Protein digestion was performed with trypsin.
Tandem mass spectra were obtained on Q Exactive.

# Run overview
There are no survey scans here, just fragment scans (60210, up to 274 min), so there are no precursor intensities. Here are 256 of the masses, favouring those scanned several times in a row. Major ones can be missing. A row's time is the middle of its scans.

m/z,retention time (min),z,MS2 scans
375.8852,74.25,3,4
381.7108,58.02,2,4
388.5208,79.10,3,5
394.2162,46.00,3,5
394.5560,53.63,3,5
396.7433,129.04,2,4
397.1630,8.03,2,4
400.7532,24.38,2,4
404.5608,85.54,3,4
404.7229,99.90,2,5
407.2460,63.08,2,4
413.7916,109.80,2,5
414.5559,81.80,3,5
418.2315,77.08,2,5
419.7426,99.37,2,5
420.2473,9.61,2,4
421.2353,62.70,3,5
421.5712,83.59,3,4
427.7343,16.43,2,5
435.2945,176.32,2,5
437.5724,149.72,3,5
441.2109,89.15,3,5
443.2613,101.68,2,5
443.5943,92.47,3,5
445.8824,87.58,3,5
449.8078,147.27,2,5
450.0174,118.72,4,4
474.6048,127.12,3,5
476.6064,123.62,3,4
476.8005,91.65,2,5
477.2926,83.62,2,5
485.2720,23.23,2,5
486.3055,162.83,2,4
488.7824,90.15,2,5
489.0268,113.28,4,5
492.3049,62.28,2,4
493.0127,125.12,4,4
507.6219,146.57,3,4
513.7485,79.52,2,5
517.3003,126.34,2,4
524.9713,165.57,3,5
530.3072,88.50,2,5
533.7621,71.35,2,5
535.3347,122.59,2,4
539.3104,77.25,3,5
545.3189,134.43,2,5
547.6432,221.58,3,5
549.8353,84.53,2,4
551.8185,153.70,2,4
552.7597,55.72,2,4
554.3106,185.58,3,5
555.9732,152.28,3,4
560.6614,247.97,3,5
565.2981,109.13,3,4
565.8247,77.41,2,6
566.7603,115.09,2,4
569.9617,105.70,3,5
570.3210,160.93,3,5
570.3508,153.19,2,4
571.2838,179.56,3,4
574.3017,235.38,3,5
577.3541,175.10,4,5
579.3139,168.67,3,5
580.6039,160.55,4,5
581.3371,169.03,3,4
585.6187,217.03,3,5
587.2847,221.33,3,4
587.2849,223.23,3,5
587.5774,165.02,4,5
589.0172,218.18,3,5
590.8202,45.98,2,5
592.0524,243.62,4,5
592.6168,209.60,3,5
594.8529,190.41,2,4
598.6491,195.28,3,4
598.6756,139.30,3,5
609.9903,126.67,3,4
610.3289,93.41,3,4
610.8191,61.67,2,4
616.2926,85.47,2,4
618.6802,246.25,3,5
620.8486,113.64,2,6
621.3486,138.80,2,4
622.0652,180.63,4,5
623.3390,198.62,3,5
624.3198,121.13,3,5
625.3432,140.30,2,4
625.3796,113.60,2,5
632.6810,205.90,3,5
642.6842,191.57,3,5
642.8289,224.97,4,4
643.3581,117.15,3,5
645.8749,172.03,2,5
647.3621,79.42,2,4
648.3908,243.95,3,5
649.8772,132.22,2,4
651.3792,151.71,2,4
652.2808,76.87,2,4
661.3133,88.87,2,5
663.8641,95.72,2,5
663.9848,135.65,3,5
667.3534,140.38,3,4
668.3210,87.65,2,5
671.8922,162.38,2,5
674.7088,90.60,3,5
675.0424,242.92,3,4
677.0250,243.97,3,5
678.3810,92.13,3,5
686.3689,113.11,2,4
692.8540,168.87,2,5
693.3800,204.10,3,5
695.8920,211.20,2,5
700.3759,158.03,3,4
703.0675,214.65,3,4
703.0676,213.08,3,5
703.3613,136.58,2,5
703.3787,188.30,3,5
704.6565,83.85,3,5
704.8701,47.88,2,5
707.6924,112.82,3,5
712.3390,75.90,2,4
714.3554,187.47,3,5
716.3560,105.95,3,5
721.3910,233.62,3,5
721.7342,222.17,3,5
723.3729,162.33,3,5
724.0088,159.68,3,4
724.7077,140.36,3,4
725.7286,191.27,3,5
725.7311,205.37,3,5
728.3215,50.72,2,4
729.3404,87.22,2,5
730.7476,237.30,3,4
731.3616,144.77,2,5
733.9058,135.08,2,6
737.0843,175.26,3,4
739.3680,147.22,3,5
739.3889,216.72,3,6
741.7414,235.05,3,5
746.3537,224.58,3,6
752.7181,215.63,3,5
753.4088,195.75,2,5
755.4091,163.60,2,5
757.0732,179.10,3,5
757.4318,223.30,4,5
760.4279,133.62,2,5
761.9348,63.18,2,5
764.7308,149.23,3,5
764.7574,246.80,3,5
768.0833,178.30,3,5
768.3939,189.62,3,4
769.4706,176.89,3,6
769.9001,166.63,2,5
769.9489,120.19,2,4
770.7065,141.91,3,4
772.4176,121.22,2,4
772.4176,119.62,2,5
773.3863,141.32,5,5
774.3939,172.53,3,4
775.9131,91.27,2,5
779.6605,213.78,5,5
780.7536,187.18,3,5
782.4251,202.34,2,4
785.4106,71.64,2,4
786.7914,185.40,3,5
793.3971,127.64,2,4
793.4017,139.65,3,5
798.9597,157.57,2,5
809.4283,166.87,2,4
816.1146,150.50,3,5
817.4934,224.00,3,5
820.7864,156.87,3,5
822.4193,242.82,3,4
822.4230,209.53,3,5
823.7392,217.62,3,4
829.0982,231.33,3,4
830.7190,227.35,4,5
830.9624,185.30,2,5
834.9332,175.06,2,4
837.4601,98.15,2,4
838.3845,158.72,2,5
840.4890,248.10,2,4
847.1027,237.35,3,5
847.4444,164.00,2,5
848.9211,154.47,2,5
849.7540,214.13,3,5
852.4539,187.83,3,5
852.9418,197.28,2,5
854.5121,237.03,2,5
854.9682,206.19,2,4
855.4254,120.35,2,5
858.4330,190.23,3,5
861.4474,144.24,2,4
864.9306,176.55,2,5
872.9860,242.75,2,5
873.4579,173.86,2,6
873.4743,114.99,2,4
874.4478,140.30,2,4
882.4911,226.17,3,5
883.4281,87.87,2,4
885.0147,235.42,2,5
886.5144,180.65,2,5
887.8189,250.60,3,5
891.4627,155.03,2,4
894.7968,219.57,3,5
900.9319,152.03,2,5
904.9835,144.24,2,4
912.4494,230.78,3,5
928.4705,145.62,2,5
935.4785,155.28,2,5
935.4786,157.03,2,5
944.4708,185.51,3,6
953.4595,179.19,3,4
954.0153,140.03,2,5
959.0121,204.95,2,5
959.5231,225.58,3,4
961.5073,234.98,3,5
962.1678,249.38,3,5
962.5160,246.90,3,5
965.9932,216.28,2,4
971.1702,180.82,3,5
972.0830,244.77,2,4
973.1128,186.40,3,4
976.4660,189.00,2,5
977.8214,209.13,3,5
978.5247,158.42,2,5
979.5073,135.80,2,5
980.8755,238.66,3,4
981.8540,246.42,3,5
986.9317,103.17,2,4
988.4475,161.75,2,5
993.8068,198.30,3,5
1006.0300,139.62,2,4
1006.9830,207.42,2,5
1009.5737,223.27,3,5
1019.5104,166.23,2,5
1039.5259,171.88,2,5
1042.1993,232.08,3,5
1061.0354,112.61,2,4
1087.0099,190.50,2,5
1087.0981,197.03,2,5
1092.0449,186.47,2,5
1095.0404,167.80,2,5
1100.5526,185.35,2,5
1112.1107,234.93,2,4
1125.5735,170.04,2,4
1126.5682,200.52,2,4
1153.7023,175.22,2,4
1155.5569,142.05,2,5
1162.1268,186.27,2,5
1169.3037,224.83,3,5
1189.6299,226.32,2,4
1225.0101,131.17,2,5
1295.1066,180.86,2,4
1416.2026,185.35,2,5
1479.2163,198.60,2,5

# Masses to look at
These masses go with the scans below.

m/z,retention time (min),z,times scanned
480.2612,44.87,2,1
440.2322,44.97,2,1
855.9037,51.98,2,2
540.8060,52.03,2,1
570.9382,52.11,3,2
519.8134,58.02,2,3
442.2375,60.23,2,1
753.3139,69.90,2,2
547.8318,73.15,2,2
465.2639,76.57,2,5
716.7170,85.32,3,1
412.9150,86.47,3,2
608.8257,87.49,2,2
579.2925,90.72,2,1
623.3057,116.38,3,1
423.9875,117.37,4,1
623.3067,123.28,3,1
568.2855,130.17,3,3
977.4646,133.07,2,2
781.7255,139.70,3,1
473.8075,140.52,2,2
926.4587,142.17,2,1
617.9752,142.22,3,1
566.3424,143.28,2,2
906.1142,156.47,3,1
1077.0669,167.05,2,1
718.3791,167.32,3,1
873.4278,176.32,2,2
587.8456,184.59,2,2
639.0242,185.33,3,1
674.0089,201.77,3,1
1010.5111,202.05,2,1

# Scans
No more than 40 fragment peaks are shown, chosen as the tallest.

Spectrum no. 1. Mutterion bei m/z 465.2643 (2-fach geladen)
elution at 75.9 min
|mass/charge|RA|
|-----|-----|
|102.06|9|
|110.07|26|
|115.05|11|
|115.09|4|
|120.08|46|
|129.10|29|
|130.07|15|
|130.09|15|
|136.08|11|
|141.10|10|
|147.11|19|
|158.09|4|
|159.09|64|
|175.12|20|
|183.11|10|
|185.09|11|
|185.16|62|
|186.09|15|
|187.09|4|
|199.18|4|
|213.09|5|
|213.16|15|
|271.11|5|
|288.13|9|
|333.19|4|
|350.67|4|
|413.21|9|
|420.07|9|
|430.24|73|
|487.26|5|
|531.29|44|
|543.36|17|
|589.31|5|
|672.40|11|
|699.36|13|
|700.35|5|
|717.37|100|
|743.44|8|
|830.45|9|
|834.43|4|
What each peak is:
y1-NH3: 158.09
W immonium: 159.09
y1: 175.12
a2: 185.16
b2: 213.16
int(WT): 288.13
y3: 333.19
y6-NH3(2+): 350.67
y4-NH3: 413.21
y4: 430.24
y5: 531.29
y6-H2O: 699.36
y6: 717.37
y7: 830.45
Best candidate: VLWTPTGR
How sure: 0.99

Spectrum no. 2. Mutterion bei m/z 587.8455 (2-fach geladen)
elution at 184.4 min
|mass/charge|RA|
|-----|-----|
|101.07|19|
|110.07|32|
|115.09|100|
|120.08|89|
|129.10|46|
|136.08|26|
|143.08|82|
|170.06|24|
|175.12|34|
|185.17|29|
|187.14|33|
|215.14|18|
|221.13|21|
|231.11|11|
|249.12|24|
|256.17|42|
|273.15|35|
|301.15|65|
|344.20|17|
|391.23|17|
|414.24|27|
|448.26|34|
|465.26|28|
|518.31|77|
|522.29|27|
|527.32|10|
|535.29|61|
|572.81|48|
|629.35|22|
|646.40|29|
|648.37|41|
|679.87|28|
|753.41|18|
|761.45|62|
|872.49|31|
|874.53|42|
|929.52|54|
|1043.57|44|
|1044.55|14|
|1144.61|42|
What each peak is:
F immonium: 120.08
y1-H2O: 129.10
b2-H2O: 170.06
a3: 273.15
b3: 301.15
y3: 391.23
b4: 414.24
y4: 448.26
b5: 527.32
y6: 648.37
y7: 761.45
y8: 874.53
Best candidate: (+43.01)-SGLLLVTGPFK
How sure: 0.85

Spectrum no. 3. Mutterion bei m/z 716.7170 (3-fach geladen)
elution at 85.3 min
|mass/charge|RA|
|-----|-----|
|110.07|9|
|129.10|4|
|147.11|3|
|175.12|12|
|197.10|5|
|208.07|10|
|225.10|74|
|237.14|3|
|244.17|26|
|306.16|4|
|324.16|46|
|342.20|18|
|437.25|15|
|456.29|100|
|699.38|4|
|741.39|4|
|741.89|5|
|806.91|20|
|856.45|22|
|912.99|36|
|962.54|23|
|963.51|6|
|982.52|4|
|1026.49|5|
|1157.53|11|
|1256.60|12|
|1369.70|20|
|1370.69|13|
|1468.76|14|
What each peak is:
H immonium: 110.07
y1: 175.12
a2: 197.10
b2: 225.10
int(HV): 237.14
b3-H2O: 306.16
b3: 324.16
b4: 437.25
y4: 456.29
y14(2+): 741.39
y14(2+) iso1: 741.89
y15(2+): 806.91
y16(2+): 856.45
y17(2+): 912.99
y18(2+): 962.54
y9: 982.52
Best candidate: SHVIVMGATNRPNSIDPALR
How sure: 0.90

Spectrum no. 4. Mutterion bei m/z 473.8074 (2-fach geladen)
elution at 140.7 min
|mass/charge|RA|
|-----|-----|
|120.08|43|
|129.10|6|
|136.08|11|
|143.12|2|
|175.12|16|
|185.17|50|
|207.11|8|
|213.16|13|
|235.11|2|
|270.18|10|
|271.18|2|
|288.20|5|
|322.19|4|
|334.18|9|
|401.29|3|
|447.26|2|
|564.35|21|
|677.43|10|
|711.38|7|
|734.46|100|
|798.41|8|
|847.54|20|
What each peak is:
Y immonium: 136.08
y1: 175.12
a2: 185.17
b2: 213.16
b3: 270.18
y2-NH3: 271.18
y2: 288.20
int(GLY): 334.18
y3: 401.29
int(LGLY): 447.26
y4: 564.35
y5: 677.43
y6: 734.46
y7: 847.54
Best candidate: VLGLYLIR
How sure: 0.70
Close rivals: VLGLYIIR, probability 0.25

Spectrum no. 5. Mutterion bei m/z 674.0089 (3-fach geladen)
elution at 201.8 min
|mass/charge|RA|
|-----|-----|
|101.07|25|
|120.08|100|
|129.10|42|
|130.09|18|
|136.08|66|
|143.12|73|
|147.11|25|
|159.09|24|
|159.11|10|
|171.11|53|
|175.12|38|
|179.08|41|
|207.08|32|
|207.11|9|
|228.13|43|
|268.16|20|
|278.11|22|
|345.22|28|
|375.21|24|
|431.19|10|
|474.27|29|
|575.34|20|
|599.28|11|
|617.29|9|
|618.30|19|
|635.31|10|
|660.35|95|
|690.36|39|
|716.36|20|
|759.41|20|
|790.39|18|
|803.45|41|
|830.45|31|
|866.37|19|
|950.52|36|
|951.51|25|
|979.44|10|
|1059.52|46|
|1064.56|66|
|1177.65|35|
What each peak is:
Q immonium: 101.07
F immonium: 120.08
W immonium: 159.09
a2: 159.11
y1: 175.12
b3-H2O: 268.16
y3: 345.22
y4: 474.27
b6-H2O: 617.29
b6: 635.31
y5: 660.35
b7-H2O: 716.36
y6: 759.41
y7: 830.45
y10: 1059.52
Best candidate: VSVFDSVVQGGDAVWEGLR
How sure: 0.90
Likely also present: AVINFLDSILDK, charge 2, m/z 674.38; its peaks: y1 147.11, b2 171.11, y5 575.34, y6 690.36, y7 803.45, y8 950.52, y9 1064.56

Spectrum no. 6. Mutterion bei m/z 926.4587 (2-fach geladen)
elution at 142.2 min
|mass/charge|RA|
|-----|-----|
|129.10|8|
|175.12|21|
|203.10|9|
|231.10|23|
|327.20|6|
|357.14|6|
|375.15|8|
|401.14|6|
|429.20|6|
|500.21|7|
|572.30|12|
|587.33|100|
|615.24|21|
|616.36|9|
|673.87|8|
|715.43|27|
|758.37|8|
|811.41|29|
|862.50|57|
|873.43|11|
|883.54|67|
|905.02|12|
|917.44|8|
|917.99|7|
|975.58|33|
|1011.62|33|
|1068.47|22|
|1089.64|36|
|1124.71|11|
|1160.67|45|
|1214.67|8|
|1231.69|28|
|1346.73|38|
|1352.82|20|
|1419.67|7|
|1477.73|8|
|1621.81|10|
What each peak is:
y1: 175.12
a2: 203.10
b2: 231.10
b4-H2O: 357.14
b4: 375.15
y5: 587.33
y11(2+): 616.36
y12(2+): 673.87
y6: 715.43
y15(2+): 811.41
y7: 862.50
parent-H2O(2+): 917.44
y8: 975.58
y9: 1089.64
y10: 1160.67
y11-NH3: 1214.67
y11: 1231.69
y12: 1346.73
y15: 1621.81
Best candidate: TEGSMDAANLFKPMLAR
How sure: 0.99

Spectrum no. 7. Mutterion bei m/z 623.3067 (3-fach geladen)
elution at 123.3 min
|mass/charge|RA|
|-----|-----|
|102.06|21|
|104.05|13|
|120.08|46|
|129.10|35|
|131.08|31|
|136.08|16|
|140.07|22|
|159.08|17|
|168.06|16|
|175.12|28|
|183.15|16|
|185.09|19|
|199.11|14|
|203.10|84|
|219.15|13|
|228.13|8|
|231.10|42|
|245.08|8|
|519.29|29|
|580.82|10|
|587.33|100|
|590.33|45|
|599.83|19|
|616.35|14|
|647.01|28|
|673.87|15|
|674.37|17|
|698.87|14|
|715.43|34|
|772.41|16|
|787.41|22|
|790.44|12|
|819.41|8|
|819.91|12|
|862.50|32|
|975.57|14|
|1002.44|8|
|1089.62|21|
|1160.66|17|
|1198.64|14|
Relative to scan 6, this peptide measures about 16.00 Da heavier. Recurring here: that scan's y5, y6, y7, y8, y9, y10, y11(2+) and y12(2+). Moved by the same mass, divided by the ion's charge: scan 6's y15(2+) to 819.41.
What each peak is:
E immonium: 102.06
M immonium: 104.05
F immonium: 120.08
y1: 175.12
a2: 203.10
int(NL): 228.13
b2: 231.10
y10(2+): 580.82
y5: 587.33
y11(2+): 616.35
y12(2+): 673.87
y12(2+) iso1: 674.37
y6: 715.43
y15-CH4SO(2+): 787.41
y15(2+): 819.41
y15(2+) iso1: 819.91
y7: 862.50
y8: 975.57
y9: 1089.62
y10: 1160.66
Best candidate: TEGSM(+15.99)DAANLFKPMLAR
How sure: 0.99

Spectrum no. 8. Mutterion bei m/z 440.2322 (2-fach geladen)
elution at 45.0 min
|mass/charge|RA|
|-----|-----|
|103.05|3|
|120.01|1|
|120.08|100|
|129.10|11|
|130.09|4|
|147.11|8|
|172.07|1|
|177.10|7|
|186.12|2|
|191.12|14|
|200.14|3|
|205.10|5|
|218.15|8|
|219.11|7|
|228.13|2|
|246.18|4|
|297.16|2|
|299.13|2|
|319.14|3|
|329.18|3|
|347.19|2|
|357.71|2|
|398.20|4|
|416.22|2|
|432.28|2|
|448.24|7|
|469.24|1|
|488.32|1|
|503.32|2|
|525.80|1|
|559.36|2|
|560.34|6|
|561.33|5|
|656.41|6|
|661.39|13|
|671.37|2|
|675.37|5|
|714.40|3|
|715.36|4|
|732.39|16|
What each peak is:
F immonium: 120.08
y1-H2O: 129.10
y1-NH3: 130.09
y1: 147.11
int(GN): 172.07
a2: 177.10
y2-H2O: 200.14
b2: 205.10
y2: 218.15
int(NL): 228.13
b3: 319.14
y3-H2O: 329.18
y3: 347.19
y4: 448.24
y5: 561.33
y6: 675.37
y7-NH3: 715.36
y7: 732.39
Best candidate: FGNLTEAK
How sure: 0.99
Likely also present: FATGASVVK, charge 2, m/z 440.25; its peaks: b2 219.11, y2 246.18, y4 432.28, y5 503.32, y6 560.34, y7 661.39

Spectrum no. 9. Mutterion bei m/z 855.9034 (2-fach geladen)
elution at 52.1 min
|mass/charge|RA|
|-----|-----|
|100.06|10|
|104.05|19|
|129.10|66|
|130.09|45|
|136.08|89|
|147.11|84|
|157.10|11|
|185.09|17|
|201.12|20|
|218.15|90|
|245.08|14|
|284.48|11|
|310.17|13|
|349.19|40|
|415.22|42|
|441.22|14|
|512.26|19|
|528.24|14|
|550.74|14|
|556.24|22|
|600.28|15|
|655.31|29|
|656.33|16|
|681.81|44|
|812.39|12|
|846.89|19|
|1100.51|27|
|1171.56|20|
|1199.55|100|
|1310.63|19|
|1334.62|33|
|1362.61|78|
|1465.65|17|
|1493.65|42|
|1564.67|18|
What each peak is:
M immonium: 104.05
y1-H2O: 129.10
y1-NH3: 130.09
Y immonium: 136.08
y1: 147.11
a2: 157.10
b2: 185.09
y2-NH3: 201.12
y2: 218.15
y3: 349.19
y4: 512.26
b10(2+): 550.74
b11(2+): 600.28
b12(2+): 681.81
y14(2+): 812.39
parent-H2O(2+): 846.89
a11: 1171.56
b11: 1199.55
y11: 1310.63
a12: 1334.62
b12: 1362.61
b13: 1493.65
b14: 1564.67
Best candidate: SPSEPTREESVYMAK
How sure: 0.99

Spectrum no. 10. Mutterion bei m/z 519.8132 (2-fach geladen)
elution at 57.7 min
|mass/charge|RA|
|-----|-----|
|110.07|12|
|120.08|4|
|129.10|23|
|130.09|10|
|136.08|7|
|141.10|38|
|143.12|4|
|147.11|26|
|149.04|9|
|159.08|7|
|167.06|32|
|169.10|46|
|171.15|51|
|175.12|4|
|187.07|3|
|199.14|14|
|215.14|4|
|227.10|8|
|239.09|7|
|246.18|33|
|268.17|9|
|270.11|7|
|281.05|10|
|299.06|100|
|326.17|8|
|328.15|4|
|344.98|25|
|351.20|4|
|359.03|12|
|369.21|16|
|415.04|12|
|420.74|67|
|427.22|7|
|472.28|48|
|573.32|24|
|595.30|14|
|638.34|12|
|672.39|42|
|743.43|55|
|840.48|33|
What each peak is:
y1-H2O: 129.10
y1-NH3: 130.09
int(PA-CO): 141.10
y1: 147.11
int(PA): 169.10
a2: 171.15
b2: 199.14
int(PE): 227.10
y2: 246.18
int(VPA): 268.17
int(PEV): 326.17
int(TPE): 328.15
int(PAVT): 369.21
y8(2+): 420.74
int(VTPE): 427.22
y4: 472.28
y5: 573.32
int(PAVTPE): 595.30
y6: 672.39
y7: 743.43
y8: 840.48
Best candidate: VVPAVTPEVK
How sure: 0.99

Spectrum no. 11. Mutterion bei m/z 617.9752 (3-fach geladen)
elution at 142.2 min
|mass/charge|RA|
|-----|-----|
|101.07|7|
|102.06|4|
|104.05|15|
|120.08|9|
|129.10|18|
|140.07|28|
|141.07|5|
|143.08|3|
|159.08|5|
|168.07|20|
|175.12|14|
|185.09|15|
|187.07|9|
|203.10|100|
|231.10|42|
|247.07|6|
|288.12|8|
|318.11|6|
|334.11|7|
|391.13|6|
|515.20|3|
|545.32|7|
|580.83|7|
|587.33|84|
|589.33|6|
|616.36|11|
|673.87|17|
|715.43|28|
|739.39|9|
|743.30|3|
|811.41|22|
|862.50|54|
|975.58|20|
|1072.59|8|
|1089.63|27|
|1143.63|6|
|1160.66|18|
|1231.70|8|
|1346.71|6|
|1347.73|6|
Same neutral mass as scan 6, in a different charge state and at about the same time. Recurring here: that scan's y7, y8, y9, y10, y11, y11(2+), y12(2+) and y15(2+).
What each peak is:
E immonium: 102.06
M immonium: 104.05
F immonium: 120.08
int(AA): 143.08
int(EG-CO): 159.08
y1: 175.12
int(EG): 187.07
a2: 203.10
b2: 231.10
int(MD): 247.07
b3: 288.12
int(MDA): 318.11
int(SMD): 334.11
int(GSMD): 391.13
y9(2+): 545.32
y10(2+): 580.83
y5: 587.33
y11(2+): 616.36
y12(2+): 673.87
y6: 715.43
y13(2+): 739.39
y15(2+): 811.41
y7: 862.50
y8: 975.58
y9-NH3: 1072.59
y9: 1089.63
y10-NH3: 1143.63
y10: 1160.66
y11: 1231.70
Best candidate: TEGSMDAANLFKPMLAR
How sure: 0.99

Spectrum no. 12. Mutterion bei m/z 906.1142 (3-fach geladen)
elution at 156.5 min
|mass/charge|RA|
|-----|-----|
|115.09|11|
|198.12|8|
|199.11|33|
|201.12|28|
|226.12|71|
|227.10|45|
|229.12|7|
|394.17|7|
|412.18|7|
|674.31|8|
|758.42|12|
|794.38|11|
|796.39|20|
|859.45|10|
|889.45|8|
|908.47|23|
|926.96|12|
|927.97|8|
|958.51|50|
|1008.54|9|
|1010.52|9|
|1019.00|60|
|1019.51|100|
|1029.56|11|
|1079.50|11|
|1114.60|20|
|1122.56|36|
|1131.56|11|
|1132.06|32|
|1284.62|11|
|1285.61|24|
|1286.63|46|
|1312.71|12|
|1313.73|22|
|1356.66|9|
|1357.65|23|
What each peak is: nothing assigned
Best candidate: not identified

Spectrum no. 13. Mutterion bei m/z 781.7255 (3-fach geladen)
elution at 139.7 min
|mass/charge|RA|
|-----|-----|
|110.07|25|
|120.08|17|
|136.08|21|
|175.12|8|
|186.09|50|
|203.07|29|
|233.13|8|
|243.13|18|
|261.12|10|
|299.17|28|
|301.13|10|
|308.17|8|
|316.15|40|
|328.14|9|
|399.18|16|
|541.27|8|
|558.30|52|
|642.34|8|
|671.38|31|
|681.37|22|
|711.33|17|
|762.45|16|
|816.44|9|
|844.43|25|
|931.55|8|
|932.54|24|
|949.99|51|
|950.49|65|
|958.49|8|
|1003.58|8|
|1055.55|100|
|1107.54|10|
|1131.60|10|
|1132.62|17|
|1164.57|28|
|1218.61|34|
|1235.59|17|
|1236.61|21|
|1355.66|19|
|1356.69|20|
What each peak is:
H immonium: 110.07
Y immonium: 136.08
y1: 175.12
b2: 203.07
int(PY-CO): 233.13
int(LE): 243.13
int(PY): 261.12
int(HY): 301.13
int(GLH): 308.17
b3: 316.15
y5-NH3: 541.27
y5: 558.30
y6: 671.38
int(PYLGLH): 681.37
y17(2+): 949.99
y17(2+) iso1: 950.49
y9: 958.49
y10: 1055.55
b10-H2O: 1107.54
y11: 1218.61
y12: 1355.66
Best candidate: SDLEPYLGLHYPATDIPQASR
How sure: 0.99

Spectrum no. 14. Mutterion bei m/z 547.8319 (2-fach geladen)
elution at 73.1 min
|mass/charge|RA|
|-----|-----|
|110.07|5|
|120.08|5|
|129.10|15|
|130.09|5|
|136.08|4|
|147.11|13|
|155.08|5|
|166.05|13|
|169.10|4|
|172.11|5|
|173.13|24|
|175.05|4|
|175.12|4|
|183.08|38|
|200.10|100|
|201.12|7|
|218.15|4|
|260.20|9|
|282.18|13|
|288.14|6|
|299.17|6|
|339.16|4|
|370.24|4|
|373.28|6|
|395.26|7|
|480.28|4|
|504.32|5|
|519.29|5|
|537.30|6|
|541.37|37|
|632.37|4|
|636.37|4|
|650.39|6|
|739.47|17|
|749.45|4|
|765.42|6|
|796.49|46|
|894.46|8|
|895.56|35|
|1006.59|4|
What each peak is:
y1-H2O: 129.10
y1-NH3: 130.09
y1: 147.11
int(GP): 155.08
int(PA): 169.10
a2: 172.11
b2-NH3: 183.08
b2: 200.10
y2: 260.20
int(PAL): 282.18
b3: 299.17
b4-NH3: 339.16
y7(2+): 370.24
y3: 373.28
int(PALI): 395.26
int(PTPAL): 480.28
y5: 541.37
y7: 739.47
y8: 796.49
y9: 895.56
y10-NH3: 1006.59
Best candidate: AQVGPTPALIK
How sure: 0.99

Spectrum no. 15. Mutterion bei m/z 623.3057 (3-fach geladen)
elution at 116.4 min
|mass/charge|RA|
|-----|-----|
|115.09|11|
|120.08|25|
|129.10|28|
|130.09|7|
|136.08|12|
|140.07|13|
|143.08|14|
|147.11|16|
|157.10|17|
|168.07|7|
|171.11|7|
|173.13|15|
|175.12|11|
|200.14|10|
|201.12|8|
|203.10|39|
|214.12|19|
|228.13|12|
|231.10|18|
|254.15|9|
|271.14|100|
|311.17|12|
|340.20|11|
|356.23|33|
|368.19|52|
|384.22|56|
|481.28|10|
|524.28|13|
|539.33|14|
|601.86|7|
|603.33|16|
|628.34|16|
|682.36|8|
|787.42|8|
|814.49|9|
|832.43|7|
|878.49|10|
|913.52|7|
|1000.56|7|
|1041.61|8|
Against scan 11, the neutral mass is about 15.99 Da heavier. Shared peaks include scan 11's b2 and y1. Shifted by that mass: scan 11's y5 to 603.33, y7 to 878.49.
What each peak is:
F immonium: 120.08
y1: 175.12
a2: 203.10
b2: 231.10
y5-CH4SO: 539.33
y5: 603.33
y7-CH4SO: 814.49
y7: 878.49
Best candidate: TEGSMDAANLFKPM(+15.99)LAR
How sure: 0.90

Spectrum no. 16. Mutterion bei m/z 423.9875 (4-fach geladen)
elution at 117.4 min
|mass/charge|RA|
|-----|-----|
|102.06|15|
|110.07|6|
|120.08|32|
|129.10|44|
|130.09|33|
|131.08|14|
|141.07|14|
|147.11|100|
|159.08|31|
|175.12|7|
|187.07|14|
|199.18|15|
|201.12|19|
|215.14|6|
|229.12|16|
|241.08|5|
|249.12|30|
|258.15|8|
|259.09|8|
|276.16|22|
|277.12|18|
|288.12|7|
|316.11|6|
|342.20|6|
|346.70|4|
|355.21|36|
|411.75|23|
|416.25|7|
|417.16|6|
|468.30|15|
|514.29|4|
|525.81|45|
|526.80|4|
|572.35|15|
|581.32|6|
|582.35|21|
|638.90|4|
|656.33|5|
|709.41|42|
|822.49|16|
What each peak is:
E immonium: 102.06
H immonium: 110.07
y1-H2O: 129.10
y1-NH3: 130.09
a2: 131.08
b2-H2O: 141.07
y1: 147.11
b2: 159.08
int(GE): 187.07
y2-NH3: 201.12
int(LD): 229.12
int(EE-H2O): 241.08
int(EE): 259.09
b3: 288.12
int(GEE): 316.11
int(LLD): 342.20
y6-NH3(2+): 346.70
y6(2+): 355.21
y7(2+): 411.75
y4: 416.25
b4: 417.16
y8(2+): 468.30
y9(2+): 525.81
y5: 572.35
y10(2+): 582.35
y6: 709.41
y7: 822.49
Best candidate: TGEELLDLIHRPTAK
How sure: 0.99

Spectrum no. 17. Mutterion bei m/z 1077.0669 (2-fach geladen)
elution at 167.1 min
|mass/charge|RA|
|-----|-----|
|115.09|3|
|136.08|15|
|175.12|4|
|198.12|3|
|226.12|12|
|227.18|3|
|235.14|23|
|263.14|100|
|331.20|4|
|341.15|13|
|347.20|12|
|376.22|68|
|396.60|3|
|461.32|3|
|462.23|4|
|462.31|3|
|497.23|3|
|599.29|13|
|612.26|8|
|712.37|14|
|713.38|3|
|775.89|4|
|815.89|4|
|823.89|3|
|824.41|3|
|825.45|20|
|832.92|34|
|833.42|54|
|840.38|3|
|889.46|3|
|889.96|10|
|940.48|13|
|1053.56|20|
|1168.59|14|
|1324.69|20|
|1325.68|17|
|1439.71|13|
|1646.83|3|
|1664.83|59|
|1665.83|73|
What each peak is:
Y immonium: 136.08
y1: 175.12
int(PQ-CO): 198.12
int(PQ): 226.12
int(LL): 227.18
a2: 235.14
b2: 263.14
int(PQD): 341.15
y3: 347.20
b3: 376.22
y4: 462.23
int(PQDGV): 497.23
y5: 599.29
int(PQDGVD): 612.26
y6: 712.37
y14-NH3(2+): 775.89
y15-NH3(2+): 824.41
y7: 825.45
y15(2+): 832.92
y15(2+) iso1: 833.42
y16(2+): 889.46
y8: 940.48
y9: 1053.56
y10: 1168.59
y12: 1324.69
y13: 1439.71
y15-H2O: 1646.83
y15: 1664.83
y15 iso1: 1665.83
Best candidate: YVLLPQDGVDIDILHDATR
How sure: 0.99

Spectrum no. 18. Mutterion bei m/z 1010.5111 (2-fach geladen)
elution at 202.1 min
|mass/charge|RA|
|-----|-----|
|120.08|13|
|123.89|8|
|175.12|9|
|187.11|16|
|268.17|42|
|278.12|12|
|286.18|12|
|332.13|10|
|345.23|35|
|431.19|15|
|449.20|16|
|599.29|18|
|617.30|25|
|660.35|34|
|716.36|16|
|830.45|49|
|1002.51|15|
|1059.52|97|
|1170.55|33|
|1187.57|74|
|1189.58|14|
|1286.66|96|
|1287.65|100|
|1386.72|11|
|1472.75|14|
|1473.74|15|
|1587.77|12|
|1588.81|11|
Same neutral mass as scan 5, at another charge and at about the same time. The peaks in common include scan 5's y1, y3, y5, y7 and y10.
What each peak is:
F immonium: 120.08
y1: 175.12
b2: 187.11
b3-H2O: 268.17
b3: 286.18
y3: 345.23
int(SVFD): 449.20
b6-H2O: 617.30
y5: 660.35
b7-H2O: 716.36
y7: 830.45
y9: 1002.51
y10: 1059.52
y11-NH3: 1170.55
y11: 1187.57
y12: 1286.66
y14: 1472.75
y14 iso1: 1473.74
y15: 1587.77
Best candidate: VSVFDSVVQGGDAVWEGLR
How sure: 0.99

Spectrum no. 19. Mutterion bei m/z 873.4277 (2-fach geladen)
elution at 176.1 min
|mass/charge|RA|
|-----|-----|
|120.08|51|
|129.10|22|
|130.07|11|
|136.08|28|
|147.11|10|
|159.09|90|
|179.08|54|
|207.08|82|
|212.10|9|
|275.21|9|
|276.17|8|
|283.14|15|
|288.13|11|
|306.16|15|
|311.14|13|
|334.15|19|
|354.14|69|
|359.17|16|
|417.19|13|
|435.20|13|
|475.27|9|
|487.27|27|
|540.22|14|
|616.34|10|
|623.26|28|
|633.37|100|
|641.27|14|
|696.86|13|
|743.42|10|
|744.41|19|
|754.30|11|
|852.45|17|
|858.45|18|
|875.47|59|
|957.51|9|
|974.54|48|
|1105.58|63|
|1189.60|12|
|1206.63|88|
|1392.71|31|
What each peak is:
F immonium: 120.08
y1-H2O: 129.10
Y immonium: 136.08
y1: 147.11
W immonium: 159.09
a1: 179.08
b1: 207.08
int(PN): 212.10
y2: 275.21
int(FK): 276.17
int(WT): 288.13
int(FW-CO): 306.16
int(FW): 334.15
b2: 354.14
int(PNF): 359.17
int(FWT-H2O): 417.19
int(FWT): 435.20
int(PNFK): 487.27
b3: 540.22
y5-NH3: 616.34
b4-H2O: 623.26
y5: 633.37
b4: 641.27
y11(2+): 696.86
y6-NH3: 744.41
b5-H2O: 754.30
y7-NH3: 858.45
y7: 875.47
y8-NH3: 957.51
y8: 974.54
y9: 1105.58
y10-NH3: 1189.60
y10: 1206.63
y11: 1392.71
Best candidate: (+43.01)-YFWTMVNQPNFKK
How sure: 0.90

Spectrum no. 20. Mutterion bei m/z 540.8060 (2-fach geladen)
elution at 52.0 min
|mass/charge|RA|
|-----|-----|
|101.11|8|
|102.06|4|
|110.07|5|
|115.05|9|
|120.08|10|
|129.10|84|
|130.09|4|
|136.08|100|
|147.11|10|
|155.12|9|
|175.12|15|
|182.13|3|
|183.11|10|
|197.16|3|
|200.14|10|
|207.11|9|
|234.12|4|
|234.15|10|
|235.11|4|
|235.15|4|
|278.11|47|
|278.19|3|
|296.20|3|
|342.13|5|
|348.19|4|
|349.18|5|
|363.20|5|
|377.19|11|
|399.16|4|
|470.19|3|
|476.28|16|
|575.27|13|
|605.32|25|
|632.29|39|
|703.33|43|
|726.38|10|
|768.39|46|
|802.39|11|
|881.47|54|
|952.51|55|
What each peak is:
a1: 101.11
E immonium: 102.06
Y immonium: 136.08
y1: 175.12
b2-H2O: 182.13
b2-NH3: 183.11
b2: 200.14
b3-NH3: 296.20
y3: 363.20
b4: 476.28
b5: 605.32
y6: 768.39
y7: 881.47
y8: 952.51
Best candidate: KALYEISTR
How sure: 0.99

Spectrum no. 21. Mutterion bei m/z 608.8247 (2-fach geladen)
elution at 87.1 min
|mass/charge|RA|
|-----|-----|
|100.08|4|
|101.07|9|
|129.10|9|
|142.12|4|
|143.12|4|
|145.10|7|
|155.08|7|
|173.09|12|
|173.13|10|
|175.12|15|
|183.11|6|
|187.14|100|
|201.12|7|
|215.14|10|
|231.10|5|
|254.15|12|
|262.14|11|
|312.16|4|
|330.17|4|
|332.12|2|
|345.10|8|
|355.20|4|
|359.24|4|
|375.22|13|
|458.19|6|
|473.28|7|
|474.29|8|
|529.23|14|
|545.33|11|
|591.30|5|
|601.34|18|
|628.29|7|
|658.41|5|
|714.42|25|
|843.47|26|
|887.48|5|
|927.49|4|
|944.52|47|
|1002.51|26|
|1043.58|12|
What each peak is:
y1-H2O: 129.10
a2: 187.14
b2: 215.14
y2: 262.14
b3-H2O: 312.16
b3: 330.17
int(DND): 345.10
y3: 375.22
int(IDND): 458.19
y4: 474.29
y5: 545.33
y6: 658.41
y8: 887.48
y9: 1002.51
Best candidate: TIDNDIAVIDK
How sure: 0.99

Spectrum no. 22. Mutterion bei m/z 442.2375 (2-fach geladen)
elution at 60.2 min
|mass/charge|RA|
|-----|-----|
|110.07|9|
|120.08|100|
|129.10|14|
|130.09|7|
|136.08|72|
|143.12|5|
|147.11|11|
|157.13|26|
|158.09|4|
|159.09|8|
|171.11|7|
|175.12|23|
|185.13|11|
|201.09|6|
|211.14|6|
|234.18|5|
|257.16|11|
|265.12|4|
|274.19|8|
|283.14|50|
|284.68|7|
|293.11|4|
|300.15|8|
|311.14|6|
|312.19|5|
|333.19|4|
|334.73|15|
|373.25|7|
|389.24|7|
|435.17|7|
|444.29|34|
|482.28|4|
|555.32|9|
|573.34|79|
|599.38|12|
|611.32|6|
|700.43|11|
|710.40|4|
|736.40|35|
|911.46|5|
What each peak is:
F immonium: 120.08
Y immonium: 136.08
int(AV-CO): 143.12
y1-NH3: 158.09
int(AV): 171.11
y1: 175.12
int(EA): 201.09
y2-NH3: 257.16
int(YE-CO): 265.12
y2: 274.19
a2: 283.14
int(YE): 293.11
int(EAV): 300.15
b2: 311.14
y3: 373.25
y4: 444.29
y5-H2O: 555.32
y5: 573.34
y6: 736.40
Best candidate: FYEAVVR
How sure: 0.99

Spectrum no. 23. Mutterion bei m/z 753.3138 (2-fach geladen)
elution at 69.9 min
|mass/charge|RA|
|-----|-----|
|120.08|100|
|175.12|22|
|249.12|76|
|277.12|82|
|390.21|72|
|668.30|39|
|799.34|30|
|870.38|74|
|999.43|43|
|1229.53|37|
What each peak is:
F immonium: 120.08
y1: 175.12
a2: 249.12
b2: 277.12
y3: 390.21
y5: 668.30
y6: 799.34
y7: 870.38
y8: 999.43
Best candidate: FETEEAMYDSQR
How sure: 0.99

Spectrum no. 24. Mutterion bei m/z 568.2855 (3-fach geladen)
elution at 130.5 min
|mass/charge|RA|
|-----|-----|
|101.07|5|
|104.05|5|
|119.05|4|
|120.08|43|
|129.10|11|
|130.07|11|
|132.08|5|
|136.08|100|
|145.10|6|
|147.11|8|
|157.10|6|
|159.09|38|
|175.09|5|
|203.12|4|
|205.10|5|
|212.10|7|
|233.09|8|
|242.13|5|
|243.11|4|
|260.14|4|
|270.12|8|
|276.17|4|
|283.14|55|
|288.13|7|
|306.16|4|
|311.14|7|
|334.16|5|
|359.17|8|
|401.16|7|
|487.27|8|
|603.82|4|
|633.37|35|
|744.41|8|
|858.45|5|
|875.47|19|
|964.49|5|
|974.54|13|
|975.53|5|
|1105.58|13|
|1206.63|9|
Relative to scan 19, this peptide measures about 43.01 Da lighter. The peaks in common include that scan's y1, y5, y7, y8, y9 and y10. Shifted by that mass: that scan's b2 to 311.14.
What each peak is:
Q immonium: 101.07
M immonium: 104.05
F immonium: 120.08
y1-H2O: 129.10
Y immonium: 136.08
y1: 147.11
W immonium: 159.09
int(TM-CO): 205.10
int(PN): 212.10
int(TM): 233.09
int(NQ): 243.11
int(WT-CO): 260.14
int(WT-H2O): 270.12
int(FK): 276.17
a2: 283.14
int(WT): 288.13
int(FW-CO): 306.16
b2: 311.14
int(FW): 334.16
int(PNF): 359.17
int(PNFK): 487.27
y10(2+): 603.82
y5: 633.37
y6-NH3: 744.41
y7-NH3: 858.45
y7: 875.47
y8: 974.54
y9: 1105.58
y10: 1206.63
Best candidate: YFWTMVNQPNFKK
How sure: 0.99

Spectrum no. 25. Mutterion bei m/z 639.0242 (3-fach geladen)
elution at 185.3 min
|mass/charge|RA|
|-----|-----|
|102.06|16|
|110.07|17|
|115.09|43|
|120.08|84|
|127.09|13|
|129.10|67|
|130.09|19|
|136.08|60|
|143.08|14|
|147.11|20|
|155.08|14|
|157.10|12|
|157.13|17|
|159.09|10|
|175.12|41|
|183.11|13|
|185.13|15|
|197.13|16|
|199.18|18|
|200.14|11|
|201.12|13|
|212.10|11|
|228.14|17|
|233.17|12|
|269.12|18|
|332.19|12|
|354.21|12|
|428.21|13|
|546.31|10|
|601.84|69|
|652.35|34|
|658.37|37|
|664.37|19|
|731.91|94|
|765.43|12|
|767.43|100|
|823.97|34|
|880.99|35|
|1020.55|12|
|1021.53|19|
What each peak is:
E immonium: 102.06
F immonium: 120.08
a2: 127.09
b2: 155.08
int(LA-CO): 157.13
y1: 175.12
int(LA): 185.13
int(PV): 197.13
int(NL-CO): 200.14
int(PN): 212.10
int(NL): 228.14
b3: 269.12
y5: 546.31
y11(2+): 601.84
y12(2+): 658.37
y13(2+): 731.91
y14(2+): 767.43
y15(2+): 823.97
y16(2+): 880.99
Best candidate: GPNLAFLPVLAFEGGTRR
How sure: 0.90

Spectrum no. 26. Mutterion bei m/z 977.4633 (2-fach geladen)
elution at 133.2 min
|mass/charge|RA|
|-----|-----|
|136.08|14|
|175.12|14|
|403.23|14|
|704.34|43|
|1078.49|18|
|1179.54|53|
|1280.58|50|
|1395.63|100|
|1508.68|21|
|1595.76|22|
What each peak is:
y1: 175.12
y3: 403.23
y5: 704.34
y8: 1078.49
y9: 1179.54
y10: 1280.58
y11: 1395.63
y12: 1508.68
y13: 1595.76
Best candidate: IGTSSIDTTC(+57.02)TIWDVER
How sure: 0.99

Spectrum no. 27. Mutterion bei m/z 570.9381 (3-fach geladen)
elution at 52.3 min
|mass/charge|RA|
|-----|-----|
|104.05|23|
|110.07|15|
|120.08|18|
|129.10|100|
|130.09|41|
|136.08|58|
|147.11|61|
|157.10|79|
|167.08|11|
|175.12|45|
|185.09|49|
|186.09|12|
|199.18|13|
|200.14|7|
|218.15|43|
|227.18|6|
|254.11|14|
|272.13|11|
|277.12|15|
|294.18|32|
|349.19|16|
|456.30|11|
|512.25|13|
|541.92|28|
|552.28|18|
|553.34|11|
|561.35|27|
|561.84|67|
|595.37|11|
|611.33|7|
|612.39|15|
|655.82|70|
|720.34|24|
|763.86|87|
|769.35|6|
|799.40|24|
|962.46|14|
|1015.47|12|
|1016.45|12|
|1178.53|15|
The same neutral mass as scan 9, at another charge and at about the same time. The peaks in common include that scan's b2, y1, y2, y3 and y4.
What each peak is:
M immonium: 104.05
y1-H2O: 129.10
y1-NH3: 130.09
Y immonium: 136.08
y1: 147.11
a2: 157.10
b2-H2O: 167.08
b2: 185.09
y2-H2O: 200.14
y2: 218.15
b3-H2O: 254.11
b3: 272.13
y3: 349.19
y4: 512.25
y14(3+): 541.92
y5: 611.33
y11(2+): 655.82
y12(2+): 720.34
y13(2+): 763.86
Best candidate: SPSEPTREESVYMAK
How sure: 0.99

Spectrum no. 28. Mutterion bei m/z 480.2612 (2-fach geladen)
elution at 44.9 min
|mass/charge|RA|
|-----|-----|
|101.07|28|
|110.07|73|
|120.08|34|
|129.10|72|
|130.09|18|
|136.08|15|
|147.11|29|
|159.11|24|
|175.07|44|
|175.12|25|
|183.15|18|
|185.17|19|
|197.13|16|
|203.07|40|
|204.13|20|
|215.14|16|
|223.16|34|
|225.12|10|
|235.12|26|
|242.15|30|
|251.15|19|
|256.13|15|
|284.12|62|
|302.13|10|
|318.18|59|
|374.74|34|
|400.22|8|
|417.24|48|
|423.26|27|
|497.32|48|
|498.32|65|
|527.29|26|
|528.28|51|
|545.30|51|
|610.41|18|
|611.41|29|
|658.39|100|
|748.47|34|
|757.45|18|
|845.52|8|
What each peak is:
Q immonium: 101.07
y1-H2O: 129.10
y1-NH3: 130.09
y1: 147.11
a2: 175.07
b2: 203.07
y2: 204.13
int(LQ): 242.15
b3-H2O: 284.12
b3: 302.13
y3: 318.18
y4-NH3: 400.22
y4: 417.24
y5-NH3: 528.28
y5: 545.30
y6: 658.39
y7: 757.45
Best candidate: DSVLQVNGK
How sure: 0.99

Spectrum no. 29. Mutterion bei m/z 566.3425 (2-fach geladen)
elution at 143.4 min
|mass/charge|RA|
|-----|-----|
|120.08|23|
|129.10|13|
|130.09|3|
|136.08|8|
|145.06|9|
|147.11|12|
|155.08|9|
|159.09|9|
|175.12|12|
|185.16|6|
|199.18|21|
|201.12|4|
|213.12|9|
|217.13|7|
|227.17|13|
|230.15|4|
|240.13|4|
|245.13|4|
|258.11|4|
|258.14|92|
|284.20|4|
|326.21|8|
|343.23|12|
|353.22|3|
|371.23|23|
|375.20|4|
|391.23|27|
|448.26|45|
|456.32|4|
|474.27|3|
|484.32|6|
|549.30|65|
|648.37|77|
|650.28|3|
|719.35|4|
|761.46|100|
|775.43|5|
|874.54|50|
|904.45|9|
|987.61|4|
Compared with scan 2, the neutral mass is about 43.01 Da lighter. The peaks in common include scan 2's y3, y4, y6, y7 and y8. Moved by the same mass: scan 2's b3 to 258.14, b4 to 371.23, b5 to 484.32.
What each peak is:
F immonium: 120.08
y1-H2O: 129.10
y1-NH3: 130.09
b2: 145.06
y1: 147.11
int(GP): 155.08
int(LL-CO): 199.18
int(VT): 201.12
int(PF-CO): 217.13
int(LL): 227.17
a3: 230.15
b3-H2O: 240.13
int(PF): 245.13
b3: 258.14
int(GLL): 284.20
a4: 343.23
b4-H2O: 353.22
b4: 371.23
y3: 391.23
y4: 448.26
a5: 456.32
b5: 484.32
y5: 549.30
y6: 648.37
y7: 761.46
y8: 874.54
Best candidate: SGLLLVTGPFK
How sure: 0.99

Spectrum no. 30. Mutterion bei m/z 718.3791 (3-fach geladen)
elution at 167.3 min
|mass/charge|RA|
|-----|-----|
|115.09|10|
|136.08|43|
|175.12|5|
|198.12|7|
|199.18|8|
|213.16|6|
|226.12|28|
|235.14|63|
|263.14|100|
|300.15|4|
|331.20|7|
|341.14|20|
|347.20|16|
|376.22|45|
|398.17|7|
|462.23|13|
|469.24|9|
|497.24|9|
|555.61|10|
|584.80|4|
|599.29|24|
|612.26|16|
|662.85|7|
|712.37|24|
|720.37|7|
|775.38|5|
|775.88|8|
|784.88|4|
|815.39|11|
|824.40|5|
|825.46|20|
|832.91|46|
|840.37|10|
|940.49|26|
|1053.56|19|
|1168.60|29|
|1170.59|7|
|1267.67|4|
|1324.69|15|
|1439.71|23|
The same neutral mass as scan 17, in a different charge state and at about the same time. Shared peaks include scan 17's y6, y7, y8, y9, y10, y12, y13 and y15(2+).
What each peak is:
Y immonium: 136.08
y1: 175.12
int(PQ-CO): 198.12
int(VL): 213.16
int(PQ): 226.12
a2: 235.14
b2: 263.14
y5(2+): 300.15
int(PQD): 341.14
y3: 347.20
b3: 376.22
int(PQDG): 398.17
y4: 462.23
int(PQDGV): 497.24
y10(2+): 584.80
y5: 599.29
int(PQDGVD): 612.26
y12(2+): 662.85
y6: 712.37
y13(2+): 720.37
y14-H2O(2+): 775.38
y14-NH3(2+): 775.88
y15-NH3(2+): 824.40
y7: 825.46
y15(2+): 832.91
y8: 940.49
y9: 1053.56
y10: 1168.60
y11: 1267.67
y12: 1324.69
y13: 1439.71
Best candidate: YVLLPQDGVDIDILHDATR
How sure: 0.99

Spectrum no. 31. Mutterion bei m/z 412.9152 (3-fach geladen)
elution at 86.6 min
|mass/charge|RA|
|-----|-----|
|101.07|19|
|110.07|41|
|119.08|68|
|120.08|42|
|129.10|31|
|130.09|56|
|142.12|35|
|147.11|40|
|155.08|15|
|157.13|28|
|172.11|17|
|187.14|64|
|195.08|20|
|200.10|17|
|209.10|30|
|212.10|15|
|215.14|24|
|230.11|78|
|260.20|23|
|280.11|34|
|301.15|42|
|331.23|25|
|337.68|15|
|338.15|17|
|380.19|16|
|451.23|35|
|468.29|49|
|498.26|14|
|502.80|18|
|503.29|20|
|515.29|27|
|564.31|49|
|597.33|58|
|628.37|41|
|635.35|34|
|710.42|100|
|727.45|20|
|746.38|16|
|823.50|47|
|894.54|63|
What each peak is: nothing assigned
Best candidate: not identified

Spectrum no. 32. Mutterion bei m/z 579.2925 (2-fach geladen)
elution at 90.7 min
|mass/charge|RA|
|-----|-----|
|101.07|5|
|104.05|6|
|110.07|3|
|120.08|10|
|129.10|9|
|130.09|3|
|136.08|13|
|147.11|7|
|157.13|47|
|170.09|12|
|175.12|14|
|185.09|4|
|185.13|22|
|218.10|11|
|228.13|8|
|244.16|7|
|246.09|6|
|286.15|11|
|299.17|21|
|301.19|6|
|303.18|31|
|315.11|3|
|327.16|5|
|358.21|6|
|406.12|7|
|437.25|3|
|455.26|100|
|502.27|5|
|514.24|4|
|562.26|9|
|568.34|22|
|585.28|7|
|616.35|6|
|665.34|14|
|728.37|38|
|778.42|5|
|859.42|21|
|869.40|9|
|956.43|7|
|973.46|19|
What each peak is:
M immonium: 104.05
y1-H2O: 129.10
y1-NH3: 130.09
y1: 147.11
a2: 157.13
b2: 185.13
int(NM-CO): 218.10
y5(2+): 228.13
y2: 244.16
int(NM): 246.09
b3: 299.17
y3: 301.19
y4: 358.21
int(NMC(+57.02)): 406.12
y5: 455.26
y6: 568.34
y7: 728.37
y8: 859.42
y9-NH3: 956.43
y9: 973.46
Best candidate: ALNMC(+57.02)IPGGPK
How sure: 0.99

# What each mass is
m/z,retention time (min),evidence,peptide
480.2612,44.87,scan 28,DSVLQVNGK
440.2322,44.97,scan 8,FGNLTEAK
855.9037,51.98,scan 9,SPSEPTREESVYMAK
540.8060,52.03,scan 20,KALYEISTR
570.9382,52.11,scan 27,SPSEPTREESVYMAK
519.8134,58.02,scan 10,VVPAVTPEVK
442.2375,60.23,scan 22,FYEAVVR
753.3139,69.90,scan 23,FETEEAMYDSQR
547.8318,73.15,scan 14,AQVGPTPALIK
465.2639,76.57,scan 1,VLWTPTGR
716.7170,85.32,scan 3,SHVIVMGATNRPNSIDPALR
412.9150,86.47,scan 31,not assigned
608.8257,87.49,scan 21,TIDNDIAVIDK
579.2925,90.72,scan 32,ALNMC(+57.02)IPGGPK
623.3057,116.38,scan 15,TEGSMDAANLFKPM(+15.99)LAR
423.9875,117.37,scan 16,TGEELLDLIHRPTAK
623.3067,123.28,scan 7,TEGSM(+15.99)DAANLFKPMLAR
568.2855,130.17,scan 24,YFWTMVNQPNFKK
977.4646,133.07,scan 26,IGTSSIDTTC(+57.02)TIWDVER
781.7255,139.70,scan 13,SDLEPYLGLHYPATDIPQASR
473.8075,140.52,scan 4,VLGLYLIR (I or L uncertain)
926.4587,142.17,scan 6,TEGSMDAANLFKPMLAR
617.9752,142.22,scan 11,TEGSMDAANLFKPMLAR
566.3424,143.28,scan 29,SGLLLVTGPFK
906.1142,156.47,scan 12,not assigned
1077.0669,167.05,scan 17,YVLLPQDGVDIDILHDATR
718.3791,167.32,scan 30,YVLLPQDGVDIDILHDATR
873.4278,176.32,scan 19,(+43.01)-YFWTMVNQPNFKK
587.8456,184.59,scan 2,(+43.01)-SGLLLVTGPFK
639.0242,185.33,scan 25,GPNLAFLPVLAFEGGTRR
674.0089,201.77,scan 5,VSVFDSVVQGGDAVWEGLR
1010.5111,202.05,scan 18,VSVFDSVVQGGDAVWEGLR